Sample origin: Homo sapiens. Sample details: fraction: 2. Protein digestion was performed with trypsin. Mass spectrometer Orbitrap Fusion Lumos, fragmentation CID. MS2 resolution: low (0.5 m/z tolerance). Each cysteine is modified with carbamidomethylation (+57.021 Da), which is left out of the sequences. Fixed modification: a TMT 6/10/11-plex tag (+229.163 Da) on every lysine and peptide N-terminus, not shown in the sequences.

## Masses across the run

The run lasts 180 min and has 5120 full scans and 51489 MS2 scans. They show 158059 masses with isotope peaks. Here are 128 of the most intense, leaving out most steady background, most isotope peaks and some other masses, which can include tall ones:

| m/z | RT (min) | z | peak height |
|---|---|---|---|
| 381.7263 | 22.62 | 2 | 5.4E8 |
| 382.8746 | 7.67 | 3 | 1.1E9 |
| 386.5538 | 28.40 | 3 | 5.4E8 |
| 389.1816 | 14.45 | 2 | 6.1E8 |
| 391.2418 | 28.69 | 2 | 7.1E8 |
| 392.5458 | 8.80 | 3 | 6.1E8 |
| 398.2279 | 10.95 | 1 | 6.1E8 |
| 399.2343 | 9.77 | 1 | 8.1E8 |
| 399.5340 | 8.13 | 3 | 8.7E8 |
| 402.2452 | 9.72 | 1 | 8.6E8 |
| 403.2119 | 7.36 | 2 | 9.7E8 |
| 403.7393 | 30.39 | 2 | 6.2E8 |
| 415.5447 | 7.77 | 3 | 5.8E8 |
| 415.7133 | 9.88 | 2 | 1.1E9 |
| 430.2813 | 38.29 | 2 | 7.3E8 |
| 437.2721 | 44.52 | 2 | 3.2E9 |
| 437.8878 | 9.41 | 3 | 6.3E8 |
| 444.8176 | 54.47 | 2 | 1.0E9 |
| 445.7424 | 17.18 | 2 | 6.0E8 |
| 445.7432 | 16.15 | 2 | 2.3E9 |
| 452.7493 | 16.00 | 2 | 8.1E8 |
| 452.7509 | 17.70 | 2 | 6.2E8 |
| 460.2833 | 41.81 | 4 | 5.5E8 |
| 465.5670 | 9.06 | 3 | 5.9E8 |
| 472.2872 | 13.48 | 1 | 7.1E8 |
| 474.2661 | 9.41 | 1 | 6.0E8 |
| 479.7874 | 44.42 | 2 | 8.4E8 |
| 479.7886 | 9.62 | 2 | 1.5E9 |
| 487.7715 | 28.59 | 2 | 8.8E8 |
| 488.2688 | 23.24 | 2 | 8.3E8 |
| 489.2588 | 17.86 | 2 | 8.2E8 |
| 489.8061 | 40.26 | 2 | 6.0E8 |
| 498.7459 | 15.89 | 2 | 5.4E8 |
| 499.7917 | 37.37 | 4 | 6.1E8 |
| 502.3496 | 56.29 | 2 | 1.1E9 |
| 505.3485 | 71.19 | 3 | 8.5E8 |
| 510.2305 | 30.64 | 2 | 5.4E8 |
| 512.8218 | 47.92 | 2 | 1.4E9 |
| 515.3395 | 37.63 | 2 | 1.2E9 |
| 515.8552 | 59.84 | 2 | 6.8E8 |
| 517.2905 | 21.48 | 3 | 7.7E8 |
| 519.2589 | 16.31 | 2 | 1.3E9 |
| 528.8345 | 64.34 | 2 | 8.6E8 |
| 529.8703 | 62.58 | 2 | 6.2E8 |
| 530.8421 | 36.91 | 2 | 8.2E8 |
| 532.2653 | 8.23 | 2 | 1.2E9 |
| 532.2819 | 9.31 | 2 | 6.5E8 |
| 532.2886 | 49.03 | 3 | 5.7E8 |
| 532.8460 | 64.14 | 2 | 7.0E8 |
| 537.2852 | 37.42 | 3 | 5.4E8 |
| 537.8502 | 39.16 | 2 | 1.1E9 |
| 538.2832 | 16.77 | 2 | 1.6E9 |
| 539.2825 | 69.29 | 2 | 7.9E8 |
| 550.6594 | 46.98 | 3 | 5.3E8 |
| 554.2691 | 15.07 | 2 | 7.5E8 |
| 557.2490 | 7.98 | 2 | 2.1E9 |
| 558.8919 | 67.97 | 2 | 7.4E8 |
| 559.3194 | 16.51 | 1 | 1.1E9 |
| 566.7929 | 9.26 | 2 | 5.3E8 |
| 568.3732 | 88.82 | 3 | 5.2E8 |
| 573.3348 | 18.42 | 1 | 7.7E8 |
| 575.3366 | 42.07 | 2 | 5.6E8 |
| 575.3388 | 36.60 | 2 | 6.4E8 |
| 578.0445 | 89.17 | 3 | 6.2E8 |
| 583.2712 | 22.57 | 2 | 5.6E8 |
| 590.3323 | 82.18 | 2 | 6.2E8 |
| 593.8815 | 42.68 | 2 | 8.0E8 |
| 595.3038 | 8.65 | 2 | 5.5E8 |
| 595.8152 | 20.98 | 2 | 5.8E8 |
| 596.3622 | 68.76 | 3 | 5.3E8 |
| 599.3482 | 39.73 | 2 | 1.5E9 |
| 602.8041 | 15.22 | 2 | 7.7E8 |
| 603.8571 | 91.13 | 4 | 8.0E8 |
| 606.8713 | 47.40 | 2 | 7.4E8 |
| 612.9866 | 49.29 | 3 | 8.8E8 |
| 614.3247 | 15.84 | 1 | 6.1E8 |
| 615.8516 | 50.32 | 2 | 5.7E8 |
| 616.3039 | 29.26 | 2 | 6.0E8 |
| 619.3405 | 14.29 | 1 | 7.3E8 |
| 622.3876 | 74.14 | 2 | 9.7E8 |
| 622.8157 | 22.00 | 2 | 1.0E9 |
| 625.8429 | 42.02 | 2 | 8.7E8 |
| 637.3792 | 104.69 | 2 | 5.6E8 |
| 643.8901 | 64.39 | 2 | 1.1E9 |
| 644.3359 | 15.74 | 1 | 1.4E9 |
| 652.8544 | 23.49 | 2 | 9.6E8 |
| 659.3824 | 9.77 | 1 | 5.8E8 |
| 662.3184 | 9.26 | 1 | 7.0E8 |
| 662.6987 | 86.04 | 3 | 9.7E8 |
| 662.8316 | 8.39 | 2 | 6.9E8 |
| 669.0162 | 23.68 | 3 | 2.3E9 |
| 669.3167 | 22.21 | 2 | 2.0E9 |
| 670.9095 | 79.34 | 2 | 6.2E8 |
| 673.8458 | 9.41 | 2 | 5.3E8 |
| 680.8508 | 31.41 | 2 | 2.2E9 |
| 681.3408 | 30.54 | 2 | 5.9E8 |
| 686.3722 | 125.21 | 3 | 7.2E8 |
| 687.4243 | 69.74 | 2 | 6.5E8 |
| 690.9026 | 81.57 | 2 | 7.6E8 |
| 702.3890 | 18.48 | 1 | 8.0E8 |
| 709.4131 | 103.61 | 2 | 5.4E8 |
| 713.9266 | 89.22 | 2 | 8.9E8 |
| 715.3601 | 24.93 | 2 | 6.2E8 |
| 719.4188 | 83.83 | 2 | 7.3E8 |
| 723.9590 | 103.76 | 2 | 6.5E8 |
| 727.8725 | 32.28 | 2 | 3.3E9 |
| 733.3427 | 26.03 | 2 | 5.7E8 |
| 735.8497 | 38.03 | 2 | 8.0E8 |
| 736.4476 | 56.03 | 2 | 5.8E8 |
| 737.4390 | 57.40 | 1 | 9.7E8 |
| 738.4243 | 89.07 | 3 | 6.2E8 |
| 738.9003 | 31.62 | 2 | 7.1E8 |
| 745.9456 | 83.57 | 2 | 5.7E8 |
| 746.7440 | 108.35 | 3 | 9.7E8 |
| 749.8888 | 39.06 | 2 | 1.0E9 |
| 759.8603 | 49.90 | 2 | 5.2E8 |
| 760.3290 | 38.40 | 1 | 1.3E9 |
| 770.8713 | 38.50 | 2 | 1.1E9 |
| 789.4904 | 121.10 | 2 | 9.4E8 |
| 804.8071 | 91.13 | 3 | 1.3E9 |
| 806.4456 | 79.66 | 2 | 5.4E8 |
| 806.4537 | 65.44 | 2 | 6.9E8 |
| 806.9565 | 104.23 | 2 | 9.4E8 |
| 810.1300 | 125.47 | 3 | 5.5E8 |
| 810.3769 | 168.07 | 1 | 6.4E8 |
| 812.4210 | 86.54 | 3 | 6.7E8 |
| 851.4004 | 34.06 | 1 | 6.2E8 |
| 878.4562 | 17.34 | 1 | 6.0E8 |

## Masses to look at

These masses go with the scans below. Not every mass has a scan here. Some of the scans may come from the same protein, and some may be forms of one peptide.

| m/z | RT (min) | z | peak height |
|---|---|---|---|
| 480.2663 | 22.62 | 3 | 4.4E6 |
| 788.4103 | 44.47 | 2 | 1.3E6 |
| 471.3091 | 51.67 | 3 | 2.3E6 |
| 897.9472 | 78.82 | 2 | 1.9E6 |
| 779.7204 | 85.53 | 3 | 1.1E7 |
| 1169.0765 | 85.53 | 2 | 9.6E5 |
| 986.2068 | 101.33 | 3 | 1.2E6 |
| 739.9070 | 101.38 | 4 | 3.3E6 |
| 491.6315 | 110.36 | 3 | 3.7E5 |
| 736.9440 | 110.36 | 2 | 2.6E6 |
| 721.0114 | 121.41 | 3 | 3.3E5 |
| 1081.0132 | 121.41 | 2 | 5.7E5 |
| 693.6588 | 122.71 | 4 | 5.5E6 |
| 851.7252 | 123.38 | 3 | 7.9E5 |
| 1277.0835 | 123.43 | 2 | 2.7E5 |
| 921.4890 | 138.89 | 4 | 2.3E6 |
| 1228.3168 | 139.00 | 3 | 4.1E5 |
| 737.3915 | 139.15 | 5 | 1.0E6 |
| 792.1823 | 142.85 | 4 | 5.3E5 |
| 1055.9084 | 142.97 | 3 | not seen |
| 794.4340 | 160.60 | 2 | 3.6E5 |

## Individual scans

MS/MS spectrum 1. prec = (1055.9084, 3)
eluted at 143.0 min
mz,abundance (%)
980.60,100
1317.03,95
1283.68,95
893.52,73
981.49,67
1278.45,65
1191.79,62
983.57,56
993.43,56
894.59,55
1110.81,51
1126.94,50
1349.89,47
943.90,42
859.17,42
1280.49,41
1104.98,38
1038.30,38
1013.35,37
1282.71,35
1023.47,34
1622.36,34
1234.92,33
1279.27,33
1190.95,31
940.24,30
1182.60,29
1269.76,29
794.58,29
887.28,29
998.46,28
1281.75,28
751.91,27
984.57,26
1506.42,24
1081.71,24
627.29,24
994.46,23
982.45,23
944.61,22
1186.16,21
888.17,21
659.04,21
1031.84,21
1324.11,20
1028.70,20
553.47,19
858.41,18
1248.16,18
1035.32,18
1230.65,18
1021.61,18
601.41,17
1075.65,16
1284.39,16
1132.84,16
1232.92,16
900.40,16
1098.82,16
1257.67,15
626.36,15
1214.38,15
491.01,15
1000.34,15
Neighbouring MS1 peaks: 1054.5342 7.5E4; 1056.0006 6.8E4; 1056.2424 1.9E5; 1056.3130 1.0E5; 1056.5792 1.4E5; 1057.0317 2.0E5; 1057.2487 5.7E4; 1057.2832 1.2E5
Peak annotations: 601.41 is y5 | 1021.61 is y9 | 1280.49 is y11 +VC | 553.47 is b5^2 | 794.58 is b11^2 | 858.41 is b12^2 +Q | 887.28 is b13^2 +G | 943.90 is b14^2 +I | 993.43 is b15^2 +V
Candidate sequences: {"YQNLKPIGSGAQGIVCAAYDAILER": 0.90}
Protein: Mitogen-activated protein kinase 8 (MAPK8, P45983)

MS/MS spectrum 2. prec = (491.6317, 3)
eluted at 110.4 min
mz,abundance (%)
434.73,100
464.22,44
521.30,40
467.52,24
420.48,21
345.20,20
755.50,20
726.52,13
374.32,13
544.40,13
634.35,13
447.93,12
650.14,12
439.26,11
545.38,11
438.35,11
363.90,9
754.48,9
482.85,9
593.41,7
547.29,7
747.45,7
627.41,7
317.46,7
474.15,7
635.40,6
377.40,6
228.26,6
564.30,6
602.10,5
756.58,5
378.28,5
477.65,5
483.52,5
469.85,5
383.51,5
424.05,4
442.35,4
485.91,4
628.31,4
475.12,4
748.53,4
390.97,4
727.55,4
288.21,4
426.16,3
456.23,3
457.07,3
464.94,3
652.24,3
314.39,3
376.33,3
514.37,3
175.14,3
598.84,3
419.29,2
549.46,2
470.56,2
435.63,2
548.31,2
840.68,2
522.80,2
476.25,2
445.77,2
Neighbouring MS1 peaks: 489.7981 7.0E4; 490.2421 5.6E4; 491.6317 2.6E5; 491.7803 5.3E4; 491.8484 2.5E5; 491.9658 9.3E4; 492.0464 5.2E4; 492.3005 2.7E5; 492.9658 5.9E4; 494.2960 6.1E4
Peak annotations: 175.14 is y1 +R | 288.21 is y2 +L | 419.29 is y3 +M | 547.29 is y4 +Q | 634.35 is y5 +S | 747.45 is y6 +I | 374.32 is y6^2 | 514.37 is b3 +VQG | 627.41 is b4 +L | 726.52 is b5 +V | 363.90 is b5^2 | 420.48 is b6^2 +I | 464.22 is b7^2 +S | 650.14 is b10^2 +QML | 439.26 is b2-18 | 548.31 is y4 iso1 | 628.31 is b4 iso1 | 635.40 is y5 iso1 | 727.55 is b5 iso1 | 748.53 is y6 iso1
Candidate sequences: {"VQGLVISQMLR": 0.90}
Protein: Vacuolar protein sorting-associated protein 51 homolog (VPS51, Q9UID3)

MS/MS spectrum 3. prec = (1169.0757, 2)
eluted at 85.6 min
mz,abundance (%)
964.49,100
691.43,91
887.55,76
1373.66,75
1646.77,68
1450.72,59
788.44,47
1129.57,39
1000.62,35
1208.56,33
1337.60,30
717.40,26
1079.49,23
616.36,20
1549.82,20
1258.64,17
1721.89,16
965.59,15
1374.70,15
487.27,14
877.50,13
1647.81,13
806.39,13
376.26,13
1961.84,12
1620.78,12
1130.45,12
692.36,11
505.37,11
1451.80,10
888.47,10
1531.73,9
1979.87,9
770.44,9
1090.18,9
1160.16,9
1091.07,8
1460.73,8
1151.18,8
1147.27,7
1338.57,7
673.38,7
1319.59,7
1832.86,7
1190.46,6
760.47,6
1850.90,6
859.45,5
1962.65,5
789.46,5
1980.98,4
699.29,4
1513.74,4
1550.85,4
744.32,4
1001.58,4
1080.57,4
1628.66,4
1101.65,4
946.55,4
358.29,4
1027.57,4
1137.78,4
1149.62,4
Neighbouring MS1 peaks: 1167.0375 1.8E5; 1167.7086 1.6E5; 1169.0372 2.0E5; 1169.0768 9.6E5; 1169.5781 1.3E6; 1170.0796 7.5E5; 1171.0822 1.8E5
Peak annotations: 376.26 is y1 +K | 505.37 is y2 +E | 691.43 is y3 +W | 806.39 is y4 +D | 877.50 is y5 +A | 964.49 is y6 +S | 1079.49 is y7 +D | 1208.56 is y8 +E | 1337.60 is y9 +E | 1450.72 is y10 +L | 1549.82 is y11 +V | 1620.78 is y12 +A | 1721.89 is y13 +T | 1850.90 is y14 +E | 1979.87 is y15 +E | 487.27 is b2 +QE | 616.36 is b3 +E | 717.40 is b4 +T | 788.44 is b5 +A | 887.55 is b6 +V | 1000.62 is b7 +L | 1129.57 is b8 +E | 1258.64 is b9 +E | 1373.66 is b10 +D | 1460.73 is b11 +S | 1531.73 is b12 +A | 1646.77 is b13 +D | 1961.84 is b15 +WE | 673.38 is y3-18 | 946.55 is y6-18 | 1190.46 is y8-18 | 1319.59 is y9-18 | 699.29 is b4-18 | 770.44 is b5-18 | 1513.74 is b12-18 | 1628.66 is b13-18 | 760.47 is a5 | 1101.65 is a8 | 1160.16 is precursor-18^2 | 692.36 is y3 iso1 | 888.47 is b6 iso1 | 965.59 is y6 iso1 | 1001.58 is b7 iso1 | 1080.57 is y7 iso1 | 1130.45 is b8 iso1 | 1338.57 is y9 iso1 | 1374.70 is b10 iso1 | 1451.80 is y10 iso1 | 1550.85 is y11 iso1 | 1647.81 is b13 iso1 | 1962.65 is b15 iso1 | 1980.98 is y15 iso1
Candidate sequences: {"QEETAVLEEDSADWEK": 0.99}
Protein: Synapse-associated protein 1 (SYAP1, Q96A49)

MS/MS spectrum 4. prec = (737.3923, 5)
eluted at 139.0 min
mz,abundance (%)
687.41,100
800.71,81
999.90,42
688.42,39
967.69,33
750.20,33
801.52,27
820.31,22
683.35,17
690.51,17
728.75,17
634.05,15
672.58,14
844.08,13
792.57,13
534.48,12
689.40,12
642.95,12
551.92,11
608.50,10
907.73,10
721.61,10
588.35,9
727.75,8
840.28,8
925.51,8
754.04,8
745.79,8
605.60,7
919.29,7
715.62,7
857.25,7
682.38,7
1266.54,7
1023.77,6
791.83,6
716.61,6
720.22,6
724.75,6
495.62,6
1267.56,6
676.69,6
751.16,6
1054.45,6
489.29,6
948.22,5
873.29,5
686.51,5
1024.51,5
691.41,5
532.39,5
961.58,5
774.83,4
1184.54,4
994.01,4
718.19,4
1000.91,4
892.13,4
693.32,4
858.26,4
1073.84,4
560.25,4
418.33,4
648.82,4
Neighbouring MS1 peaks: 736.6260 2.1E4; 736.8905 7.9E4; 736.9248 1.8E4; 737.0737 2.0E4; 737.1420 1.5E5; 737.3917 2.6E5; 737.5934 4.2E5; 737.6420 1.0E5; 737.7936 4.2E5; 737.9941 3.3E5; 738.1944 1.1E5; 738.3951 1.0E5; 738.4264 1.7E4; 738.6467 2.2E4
Peak annotations: 532.39 is y2 +KR | 551.92 is y8^2 | 608.50 is y9^2 +I | 672.58 is y10^2 +Q | 800.71 is y12^2 +QQ | 907.73 is y14^2 +TI | 999.90 is y24^3 | 588.35 is b4 | 687.41 is b5 +V | 534.48 is b8^2 +PPW | 418.33 is a2 | 489.29 is a3 | 688.42 is b5 iso1
Candidate sequences: {"SEAAVPPWVDTNDEETIQQQILALSADKR": 0.95}
Protein: Synapse-associated protein 1 (SYAP1, Q96A49)

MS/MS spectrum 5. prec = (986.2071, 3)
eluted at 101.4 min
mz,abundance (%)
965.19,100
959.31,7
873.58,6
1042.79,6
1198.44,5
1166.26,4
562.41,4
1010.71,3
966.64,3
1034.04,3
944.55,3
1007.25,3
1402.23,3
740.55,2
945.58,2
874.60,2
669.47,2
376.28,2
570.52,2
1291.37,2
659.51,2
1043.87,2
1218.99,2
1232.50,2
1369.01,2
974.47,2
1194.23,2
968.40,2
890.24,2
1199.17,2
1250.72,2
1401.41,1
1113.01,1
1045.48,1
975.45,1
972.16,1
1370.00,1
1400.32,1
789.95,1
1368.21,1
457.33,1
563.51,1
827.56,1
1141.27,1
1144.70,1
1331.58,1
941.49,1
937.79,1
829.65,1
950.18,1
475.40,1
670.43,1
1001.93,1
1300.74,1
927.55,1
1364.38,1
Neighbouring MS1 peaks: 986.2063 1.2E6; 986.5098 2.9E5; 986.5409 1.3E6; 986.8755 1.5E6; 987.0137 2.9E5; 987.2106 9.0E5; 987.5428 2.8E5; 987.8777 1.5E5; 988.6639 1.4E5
Peak annotations: 376.28 is y1 +K | 562.41 is y3 +VS | 873.58 is y6 +PVD | 1007.25 is y14^2 | 570.52 is b4 | 669.47 is b5 +V | 944.55 is b7 +CD | 1042.79 is b15^2 | 1198.44 is b18^2 +PVD | 563.51 is y3 iso1 | 670.43 is b5 iso1 | 874.60 is y6 iso1 | 945.58 is b7 iso1
Candidate sequences: {"GAVLVCDM[+15.9949]SSNFLSKPVDVSK": 0.99}
Protein: Phosphoserine aminotransferase (PSAT1, Q9Y617)

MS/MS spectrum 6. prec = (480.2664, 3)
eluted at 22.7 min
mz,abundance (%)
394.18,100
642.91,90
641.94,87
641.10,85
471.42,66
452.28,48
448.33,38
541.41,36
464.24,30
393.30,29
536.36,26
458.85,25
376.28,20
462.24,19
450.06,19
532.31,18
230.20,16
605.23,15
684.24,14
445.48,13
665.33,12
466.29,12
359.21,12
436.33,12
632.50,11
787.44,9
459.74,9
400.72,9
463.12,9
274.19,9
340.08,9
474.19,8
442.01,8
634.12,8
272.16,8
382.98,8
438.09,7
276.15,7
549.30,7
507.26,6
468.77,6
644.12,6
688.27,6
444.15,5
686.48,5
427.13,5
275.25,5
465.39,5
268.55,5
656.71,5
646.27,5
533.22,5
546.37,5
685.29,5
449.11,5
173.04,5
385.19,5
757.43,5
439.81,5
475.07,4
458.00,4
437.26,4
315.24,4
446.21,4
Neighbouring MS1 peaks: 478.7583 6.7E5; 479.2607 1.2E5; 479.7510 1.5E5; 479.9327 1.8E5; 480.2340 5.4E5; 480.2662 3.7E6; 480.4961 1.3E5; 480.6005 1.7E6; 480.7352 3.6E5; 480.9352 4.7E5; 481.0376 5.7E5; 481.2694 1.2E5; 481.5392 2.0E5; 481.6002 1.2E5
Peak annotations: 376.28 is y1 +K | 536.36 is y2 +C | 665.33 is y3 +E | 393.30 is b1 +Y | 549.30 is b2 +R | 646.27 is b3 +P | 452.28 is b5^2 +QE | 359.21 is y1-17 | 532.31 is b6^2 or b2-17
Candidate sequences: {"YRPQECK": 0.98}
Protein: Beta-1,4-galactosyltransferase 4 (B4GALT4, O60513)

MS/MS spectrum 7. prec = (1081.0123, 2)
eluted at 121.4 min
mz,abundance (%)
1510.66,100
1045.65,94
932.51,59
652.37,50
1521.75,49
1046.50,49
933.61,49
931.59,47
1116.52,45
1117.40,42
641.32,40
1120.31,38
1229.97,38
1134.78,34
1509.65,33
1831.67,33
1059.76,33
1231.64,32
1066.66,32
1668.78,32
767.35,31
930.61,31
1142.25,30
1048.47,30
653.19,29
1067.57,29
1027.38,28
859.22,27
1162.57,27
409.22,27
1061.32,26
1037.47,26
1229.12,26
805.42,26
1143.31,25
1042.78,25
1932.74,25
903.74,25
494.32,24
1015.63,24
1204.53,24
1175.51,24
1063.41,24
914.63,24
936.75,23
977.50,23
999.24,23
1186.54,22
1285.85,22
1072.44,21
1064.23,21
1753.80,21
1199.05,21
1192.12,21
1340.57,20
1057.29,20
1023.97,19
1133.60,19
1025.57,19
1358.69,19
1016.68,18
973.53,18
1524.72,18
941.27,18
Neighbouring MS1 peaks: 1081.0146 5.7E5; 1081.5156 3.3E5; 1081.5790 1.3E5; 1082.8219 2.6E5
Peak annotations: 409.22 is y3 +YAR | 652.37 is y5 +QD | 767.35 is y6 +D | 930.61 is y7 +Y | 1116.52 is y8 +W | 494.32 is b2 +TY | 641.32 is b3 +F | 932.51 is b5 +YQ | 1045.65 is b6 +L | 1231.64 is b7 +W | 1509.65 is b9 +YD | 1340.57 is y10-17 | 914.63 is b5-18 | 1046.50 is b6 iso1
Candidate sequences: {"TYFYQLWYDQDYAR": 0.99}
Protein: DNA (cytosine-5)-methyltransferase 1 (DNMT1, P26358)

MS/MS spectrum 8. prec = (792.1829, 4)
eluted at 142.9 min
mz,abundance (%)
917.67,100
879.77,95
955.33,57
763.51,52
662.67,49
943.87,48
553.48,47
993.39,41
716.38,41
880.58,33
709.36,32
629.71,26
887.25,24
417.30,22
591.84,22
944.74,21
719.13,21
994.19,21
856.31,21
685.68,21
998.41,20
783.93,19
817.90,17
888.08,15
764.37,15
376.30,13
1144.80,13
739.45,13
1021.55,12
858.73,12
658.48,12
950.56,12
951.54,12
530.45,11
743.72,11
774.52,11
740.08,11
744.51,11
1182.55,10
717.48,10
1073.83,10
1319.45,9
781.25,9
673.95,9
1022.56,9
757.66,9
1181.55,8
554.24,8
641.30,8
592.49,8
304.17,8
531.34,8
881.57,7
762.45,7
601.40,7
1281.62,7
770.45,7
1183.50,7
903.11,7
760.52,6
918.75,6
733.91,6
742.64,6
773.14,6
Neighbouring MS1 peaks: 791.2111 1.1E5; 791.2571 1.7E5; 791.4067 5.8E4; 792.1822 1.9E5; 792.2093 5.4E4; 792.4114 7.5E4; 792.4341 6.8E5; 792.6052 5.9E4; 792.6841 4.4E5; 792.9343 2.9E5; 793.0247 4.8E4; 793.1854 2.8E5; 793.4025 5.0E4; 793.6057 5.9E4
The same neutral mass as scan 1, at another charge and at about the same time. Shared peaks include that scan's b5^2, b12^2, b13^2, b14^2, b15^2, y5 and y9.
Peak annotations: 304.17 is y2 +ER | 417.30 is y3 +L | 530.45 is y4 +I | 601.40 is y5 +A | 716.38 is y6 +D | 879.77 is y7 +Y | 950.56 is y8 +A | 1021.55 is y9 +A | 1181.55 is y10 +C | 553.48 is b5^2 | 658.48 is b7^2 +PI | 858.73 is b12^2 | 887.25 is b13^2 +G | 943.87 is b14^2 +I | 993.39 is b15^2 +V | 717.48 is y6 iso1 | 880.58 is y7 iso1 | 1022.56 is y9 iso1
Candidate sequences: {"YQNLKPIGSGAQGIVCAAYDAILER": 0.99}
Protein: Mitogen-activated protein kinase 8 (MAPK8, P45983)

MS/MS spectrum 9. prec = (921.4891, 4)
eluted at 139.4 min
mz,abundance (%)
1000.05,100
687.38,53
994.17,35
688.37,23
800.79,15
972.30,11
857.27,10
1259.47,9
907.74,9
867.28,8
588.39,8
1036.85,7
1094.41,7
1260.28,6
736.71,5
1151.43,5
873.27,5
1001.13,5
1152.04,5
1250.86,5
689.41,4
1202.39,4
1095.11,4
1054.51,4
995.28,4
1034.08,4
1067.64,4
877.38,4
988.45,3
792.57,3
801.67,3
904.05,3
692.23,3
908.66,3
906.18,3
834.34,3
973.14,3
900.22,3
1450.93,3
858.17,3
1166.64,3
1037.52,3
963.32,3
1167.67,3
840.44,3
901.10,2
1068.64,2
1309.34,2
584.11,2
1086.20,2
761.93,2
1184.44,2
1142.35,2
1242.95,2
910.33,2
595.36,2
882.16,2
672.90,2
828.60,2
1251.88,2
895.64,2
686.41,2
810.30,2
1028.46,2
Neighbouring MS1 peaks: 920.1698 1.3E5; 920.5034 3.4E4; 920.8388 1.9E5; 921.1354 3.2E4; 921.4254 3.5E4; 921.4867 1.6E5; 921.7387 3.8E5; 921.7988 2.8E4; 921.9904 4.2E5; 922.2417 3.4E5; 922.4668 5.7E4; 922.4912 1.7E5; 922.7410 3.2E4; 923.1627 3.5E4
Same neutral mass as scan 4, in a different charge state and at about the same time. Shared peaks include that scan's b4, b5, y12^2 and y14^2.
Peak annotations: 800.79 is y12^2 | 857.27 is y13^2 +I | 907.74 is y14^2 +T | 972.30 is y15^2 +E | 1259.47 is y20^2 | 588.39 is b4 | 687.38 is b5 +V | 1067.64 is b8 +PPW | 1166.64 is b9 +V | 688.37 is b5 iso1 | 1068.64 is b8 iso1
Candidate sequences: {"SEAAVPPWVDTNDEETIQQQILALSADKR": 0.99}
Protein: Synapse-associated protein 1 (SYAP1, Q96A49)

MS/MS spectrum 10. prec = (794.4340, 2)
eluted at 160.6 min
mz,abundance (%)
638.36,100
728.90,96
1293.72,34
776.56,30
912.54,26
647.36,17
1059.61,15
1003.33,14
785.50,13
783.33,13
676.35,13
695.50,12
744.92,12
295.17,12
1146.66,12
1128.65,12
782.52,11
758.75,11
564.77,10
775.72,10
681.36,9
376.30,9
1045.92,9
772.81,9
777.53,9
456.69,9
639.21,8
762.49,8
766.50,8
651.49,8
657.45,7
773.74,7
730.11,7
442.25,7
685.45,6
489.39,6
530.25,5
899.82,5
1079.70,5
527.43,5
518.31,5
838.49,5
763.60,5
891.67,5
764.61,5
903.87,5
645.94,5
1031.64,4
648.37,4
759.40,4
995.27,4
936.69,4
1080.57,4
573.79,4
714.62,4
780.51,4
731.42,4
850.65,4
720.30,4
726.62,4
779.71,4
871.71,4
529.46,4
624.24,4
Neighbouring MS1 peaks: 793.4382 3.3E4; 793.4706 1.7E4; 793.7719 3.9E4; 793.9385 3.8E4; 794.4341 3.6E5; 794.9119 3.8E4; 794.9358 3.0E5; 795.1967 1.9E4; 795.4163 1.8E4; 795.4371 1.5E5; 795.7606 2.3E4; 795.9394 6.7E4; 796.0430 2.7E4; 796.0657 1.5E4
Peak annotations: 295.17 is y2 +YL | 676.35 is y5 +FSF | 685.45 is b4 | 912.54 is b6 +NI | 1059.61 is b7 +F | 1146.66 is b8 +S | 1293.72 is b9 +F | 782.52 is b5-17 | 1128.65 is b8-18 | 657.45 is a4 | 785.50 is precursor-18^2
Candidate sequences: {"LVDQNIFSFYL": 0.98}
Protein: Cathepsin D (CTSD, P07339)

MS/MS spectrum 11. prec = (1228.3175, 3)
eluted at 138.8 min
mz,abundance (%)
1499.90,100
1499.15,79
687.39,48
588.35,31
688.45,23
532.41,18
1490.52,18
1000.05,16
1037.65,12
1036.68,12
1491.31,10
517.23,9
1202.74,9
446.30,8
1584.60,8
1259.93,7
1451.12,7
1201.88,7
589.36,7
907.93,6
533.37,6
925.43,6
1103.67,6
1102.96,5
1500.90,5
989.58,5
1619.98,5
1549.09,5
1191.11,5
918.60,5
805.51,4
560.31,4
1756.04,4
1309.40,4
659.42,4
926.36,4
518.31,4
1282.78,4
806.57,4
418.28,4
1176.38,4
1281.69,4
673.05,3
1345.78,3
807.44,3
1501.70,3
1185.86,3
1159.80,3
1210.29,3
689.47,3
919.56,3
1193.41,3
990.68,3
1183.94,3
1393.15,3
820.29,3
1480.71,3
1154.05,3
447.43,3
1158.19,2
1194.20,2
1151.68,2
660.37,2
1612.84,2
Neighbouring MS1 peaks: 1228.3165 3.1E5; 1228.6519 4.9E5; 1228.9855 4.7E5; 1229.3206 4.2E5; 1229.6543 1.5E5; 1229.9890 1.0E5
The same neutral mass as scan 4, in a different charge state and at about the same time. Shared peaks include that scan's b4, b5 and y2.
Peak annotations: 532.41 is y2 +KR | 805.51 is y5 +SAD | 918.60 is y6 +L | 989.58 is y7 +A | 1036.68 is y16^2 | 1201.88 is y19^2 +TND | 1499.15 is y24^2 | 446.30 is b2 +SE | 517.23 is b3 +A | 588.35 is b4 +A | 687.39 is b5 +V | 1281.69 is b10 | 1490.52 is y24-17^2 | 418.28 is a2 | 560.31 is a4 | 659.42 is a5 | 447.43 is b2 iso1 | 533.37 is y2 iso1 | 589.36 is b4 iso1 | 688.45 is b5 iso1 | 919.56 is y6 iso1 | 990.68 is y7 iso1
Candidate sequences: {"SEAAVPPWVDTNDEETIQQQILALSADKR": 0.90}
Protein: Synapse-associated protein 1 (SYAP1, Q96A49)

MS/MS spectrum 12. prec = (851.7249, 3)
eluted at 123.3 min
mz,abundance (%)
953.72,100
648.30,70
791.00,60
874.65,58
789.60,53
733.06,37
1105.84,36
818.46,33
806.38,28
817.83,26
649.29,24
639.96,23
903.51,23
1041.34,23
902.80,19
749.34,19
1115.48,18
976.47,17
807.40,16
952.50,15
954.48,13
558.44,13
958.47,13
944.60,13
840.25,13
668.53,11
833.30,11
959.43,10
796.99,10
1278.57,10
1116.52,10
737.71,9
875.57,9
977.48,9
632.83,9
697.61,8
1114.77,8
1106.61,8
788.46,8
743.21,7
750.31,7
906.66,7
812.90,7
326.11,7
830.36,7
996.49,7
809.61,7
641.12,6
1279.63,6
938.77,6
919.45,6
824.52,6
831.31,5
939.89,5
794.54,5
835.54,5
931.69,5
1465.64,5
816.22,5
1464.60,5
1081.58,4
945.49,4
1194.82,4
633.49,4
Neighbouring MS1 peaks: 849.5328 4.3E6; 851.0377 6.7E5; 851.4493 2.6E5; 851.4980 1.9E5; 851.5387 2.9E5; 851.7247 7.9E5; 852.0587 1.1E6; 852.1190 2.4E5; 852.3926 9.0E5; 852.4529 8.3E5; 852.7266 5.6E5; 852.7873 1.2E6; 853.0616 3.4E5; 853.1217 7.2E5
Peak annotations: 326.11 is y2 +CF | 648.30 is y5 +PPQ | 749.34 is y6 +T | 806.38 is y7 +G | 919.45 is y8 +I | 976.47 is y9 +G | 824.52 is b5 | 952.50 is b6 +Q | 1115.48 is b7 +Y | 558.44 is b7^2 | 1278.57 is b8 +Y | 639.96 is b8^2 | 1464.60 is b10 +GE | 733.06 is b10^2 | 789.60 is b11^2 +I | 817.83 is b12^2 +G | 874.65 is b13^2 +I | 902.80 is b14^2 +G | 953.72 is b15^2 +T | 1114.77 is b18^2 +PPQ | 1194.82 is b19^2 +C | 958.47 is y9-18 | 944.60 is b15-18^2 | 1105.84 is b18-18^2 | 649.29 is y5 iso1 | 750.31 is y6 iso1 | 977.48 is y9 iso1 | 1116.52 is b7 iso1 | 1279.63 is b8 iso1 | 1465.64 is b10 iso1
Candidate sequences: {"NYMDAQYYGEIGIGTPPQCF": 0.99}
Protein: Cathepsin D (CTSD, P07339)

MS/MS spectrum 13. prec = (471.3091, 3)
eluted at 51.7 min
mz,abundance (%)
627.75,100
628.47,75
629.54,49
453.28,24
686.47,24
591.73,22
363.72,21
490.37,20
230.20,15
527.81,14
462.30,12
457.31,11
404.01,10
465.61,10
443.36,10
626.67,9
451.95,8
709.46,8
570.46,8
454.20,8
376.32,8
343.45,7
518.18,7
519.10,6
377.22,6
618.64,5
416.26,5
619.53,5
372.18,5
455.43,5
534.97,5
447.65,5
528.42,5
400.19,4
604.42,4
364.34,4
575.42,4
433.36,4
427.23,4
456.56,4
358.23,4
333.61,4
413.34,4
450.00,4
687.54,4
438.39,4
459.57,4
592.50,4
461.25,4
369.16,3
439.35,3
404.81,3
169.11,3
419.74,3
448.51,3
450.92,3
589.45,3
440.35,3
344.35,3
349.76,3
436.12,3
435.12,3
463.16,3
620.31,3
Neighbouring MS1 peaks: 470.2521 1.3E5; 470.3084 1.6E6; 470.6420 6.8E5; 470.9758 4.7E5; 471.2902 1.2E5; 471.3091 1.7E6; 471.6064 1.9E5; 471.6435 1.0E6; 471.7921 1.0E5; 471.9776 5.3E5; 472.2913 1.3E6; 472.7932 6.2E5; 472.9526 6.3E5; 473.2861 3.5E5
Peak annotations: 376.32 is y1 +K | 433.36 is y2 +G | 490.37 is y3 +G | 589.45 is y4 +V | 686.47 is y5 +P | 457.31 is b2 +NI | 570.46 is b3 +L | 363.72 is b4^2 +R | 462.30 is b6^2 +PV | 709.46 is b4-17 | 465.61 is precursor-18^3 | 687.54 is y5 iso1
Candidate sequences: {"NILRPVGGK": 0.99}
Protein: Ubiquitin-protein ligase E3B (UBE3B, Q7Z3V4)

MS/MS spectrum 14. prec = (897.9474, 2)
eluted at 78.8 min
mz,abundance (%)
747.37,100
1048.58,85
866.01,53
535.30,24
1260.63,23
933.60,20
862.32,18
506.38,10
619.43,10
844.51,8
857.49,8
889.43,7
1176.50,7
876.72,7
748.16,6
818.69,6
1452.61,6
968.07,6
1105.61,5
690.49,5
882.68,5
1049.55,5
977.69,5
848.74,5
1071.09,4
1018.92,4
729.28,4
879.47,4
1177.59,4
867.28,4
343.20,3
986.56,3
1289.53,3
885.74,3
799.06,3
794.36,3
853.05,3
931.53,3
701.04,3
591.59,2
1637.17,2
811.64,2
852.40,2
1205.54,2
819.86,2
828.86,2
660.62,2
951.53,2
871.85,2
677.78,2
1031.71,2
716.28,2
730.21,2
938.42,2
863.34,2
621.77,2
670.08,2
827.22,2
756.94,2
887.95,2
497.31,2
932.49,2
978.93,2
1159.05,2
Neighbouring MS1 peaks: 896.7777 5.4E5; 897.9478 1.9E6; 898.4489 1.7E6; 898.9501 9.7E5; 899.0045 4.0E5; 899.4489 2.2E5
Peak annotations: 535.30 is y4 | 747.37 is y6 +PD | 862.32 is y7 +D | 1105.61 is y9 +QD | 1176.50 is y10 +A | 1289.53 is y11 +L | 1452.61 is y12 +Y | 343.20 is b1 +L | 506.38 is b2 +Y | 619.43 is b3 +L | 690.49 is b4 +A | 933.60 is b6 +QD | 1048.58 is b7 +D | 1260.63 is b9 +PD | 729.28 is y6-18 | 844.51 is y7-18 | 591.59 is a3 | 730.21 is y6-18 iso1 | 863.34 is y7 iso1 | 1049.55 is b7 iso1 | 1177.59 is y10 iso1
Candidate sequences: {"LYLAQDDPDSCLR": 0.99}
Protein: Tetratricopeptide repeat protein 21B (TTC21B, Q7Z4L5)

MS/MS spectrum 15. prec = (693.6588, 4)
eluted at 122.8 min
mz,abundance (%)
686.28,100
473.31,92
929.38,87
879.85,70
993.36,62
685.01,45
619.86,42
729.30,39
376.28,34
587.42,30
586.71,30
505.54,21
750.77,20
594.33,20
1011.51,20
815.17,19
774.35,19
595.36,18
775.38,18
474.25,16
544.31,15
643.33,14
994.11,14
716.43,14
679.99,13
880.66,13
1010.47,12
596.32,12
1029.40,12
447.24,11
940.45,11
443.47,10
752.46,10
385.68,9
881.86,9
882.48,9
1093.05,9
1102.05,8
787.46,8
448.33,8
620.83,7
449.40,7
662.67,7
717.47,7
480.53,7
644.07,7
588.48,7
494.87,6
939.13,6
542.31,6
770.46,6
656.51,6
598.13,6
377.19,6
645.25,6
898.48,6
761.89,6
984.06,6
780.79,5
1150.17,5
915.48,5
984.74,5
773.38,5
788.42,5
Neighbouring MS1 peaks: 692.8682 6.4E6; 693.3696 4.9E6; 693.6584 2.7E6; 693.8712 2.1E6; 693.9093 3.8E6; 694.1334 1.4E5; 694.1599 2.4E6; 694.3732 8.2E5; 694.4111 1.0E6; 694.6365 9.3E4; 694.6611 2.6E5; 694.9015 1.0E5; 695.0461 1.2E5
Peak annotations: 376.28 is y1 +K | 473.31 is y2 +P | 587.42 is y3 +N | 716.43 is y4 +E | 787.46 is y5 +A | 915.48 is y6 +Q | 643.33 is b7^2 | 750.77 is b9^2 +TL | 815.17 is b10^2 +E | 879.85 is b11^2 +E | 929.38 is b12^2 +V | 993.36 is b13^2 +Q | 1093.05 is b15^2 +AE | 770.46 is y5-17 | 377.19 is y1 iso1 | 474.25 is y2 iso1 | 588.48 is y3 iso1 | 717.47 is y4 iso1 | 788.42 is y5 iso1
Candidate sequences: {"LIFKPDLTLEEVQAENPK": 0.99}
Protein: Beta-1,4-galactosyltransferase 4 (B4GALT4, O60513)

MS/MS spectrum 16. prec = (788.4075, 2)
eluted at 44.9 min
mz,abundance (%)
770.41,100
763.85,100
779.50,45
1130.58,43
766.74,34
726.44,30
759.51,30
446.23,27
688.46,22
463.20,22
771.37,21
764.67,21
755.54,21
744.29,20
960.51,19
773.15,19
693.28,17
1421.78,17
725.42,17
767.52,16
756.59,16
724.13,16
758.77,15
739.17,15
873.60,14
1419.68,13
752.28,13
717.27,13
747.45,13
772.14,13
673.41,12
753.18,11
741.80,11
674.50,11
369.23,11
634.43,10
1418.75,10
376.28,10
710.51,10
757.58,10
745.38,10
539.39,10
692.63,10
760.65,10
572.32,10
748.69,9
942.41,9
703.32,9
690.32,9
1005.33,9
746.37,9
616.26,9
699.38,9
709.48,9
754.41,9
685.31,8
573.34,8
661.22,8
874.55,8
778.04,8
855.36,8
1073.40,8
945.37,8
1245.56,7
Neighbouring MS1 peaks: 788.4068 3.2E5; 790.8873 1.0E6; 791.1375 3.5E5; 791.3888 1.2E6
Peak annotations: 376.28 is y1 +K | 539.39 is y2 +Y | 873.60 is y5 +SCS | 960.51 is y6 +S | 1073.40 is y7 +L | 1130.58 is y8 +G | 1245.56 is y9 +D | 446.23 is b2 +TD | 616.26 is b4 +GL | 703.32 is b5 +S | 855.36 is y5-18 | 685.31 is b5-18 | 779.50 is precursor-18^2 | 874.55 is y5 iso1
Candidate sequences: {"TDGLSSCSYK": 0.99}
Protein: Beta-1,4-galactosyltransferase 4 (B4GALT4, O60513)

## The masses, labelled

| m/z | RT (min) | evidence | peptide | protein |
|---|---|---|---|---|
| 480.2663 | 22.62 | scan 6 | YRPQECK | B4GALT4 |
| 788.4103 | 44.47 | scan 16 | TDGLSSCSYK | B4GALT4 |
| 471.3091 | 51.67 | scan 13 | NILRPVGGK | UBE3B |
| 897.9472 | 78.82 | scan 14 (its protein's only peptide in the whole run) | LYLAQDDPDSCLR | TTC21B (rests on one peptide) |
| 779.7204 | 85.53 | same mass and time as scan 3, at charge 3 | QEETAVLEEDSADWEK | SYAP1 |
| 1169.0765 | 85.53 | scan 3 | QEETAVLEEDSADWEK | SYAP1 |
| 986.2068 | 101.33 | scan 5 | GAVLVCDM[+15.9949]SSNFLSKPVDVSK | PSAT1 |
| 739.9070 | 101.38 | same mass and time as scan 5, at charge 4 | GAVLVCDM[+15.9949]SSNFLSKPVDVSK | PSAT1 |
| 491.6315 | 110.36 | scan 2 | VQGLVISQMLR | VPS51 |
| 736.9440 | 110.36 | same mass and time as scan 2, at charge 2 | VQGLVISQMLR | VPS51 |
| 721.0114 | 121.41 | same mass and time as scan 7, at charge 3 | TYFYQLWYDQDYAR | DNMT1 |
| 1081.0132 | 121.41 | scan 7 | TYFYQLWYDQDYAR | DNMT1 |
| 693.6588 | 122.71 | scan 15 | LIFKPDLTLEEVQAENPK | B4GALT4 |
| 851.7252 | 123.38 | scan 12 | NYMDAQYYGEIGIGTPPQCF | CTSD |
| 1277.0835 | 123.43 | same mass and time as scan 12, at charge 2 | NYMDAQYYGEIGIGTPPQCF | CTSD |
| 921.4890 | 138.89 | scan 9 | SEAAVPPWVDTNDEETIQQQILALSADKR | SYAP1 |
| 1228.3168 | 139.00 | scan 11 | SEAAVPPWVDTNDEETIQQQILALSADKR | SYAP1 |
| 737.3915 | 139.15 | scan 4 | SEAAVPPWVDTNDEETIQQQILALSADKR | SYAP1 |
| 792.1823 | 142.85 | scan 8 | YQNLKPIGSGAQGIVCAAYDAILER | MAPK8 |
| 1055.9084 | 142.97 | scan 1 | YQNLKPIGSGAQGIVCAAYDAILER | MAPK8 |
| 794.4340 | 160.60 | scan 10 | LVDQNIFSFYL | CTSD |

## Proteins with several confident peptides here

- Scans 3, 4, 9 and 11: 2 peptides of Synapse-associated protein 1 (SYAP1, Q96A49). These scans cover residues 120-148 and 303-318 of its 352 residues.
- Scans 6, 15 and 16: 3 peptides of Beta-1,4-galactosyltransferase 4 (B4GALT4, O60513). These scans cover residues 90-107, 113-119 and 314-323 of its 344 residues.
- Scans 10 and 12: 2 peptides of Cathepsin D (CTSD, P07339). These scans cover residues 73-92 and 223-233 of its 412 residues.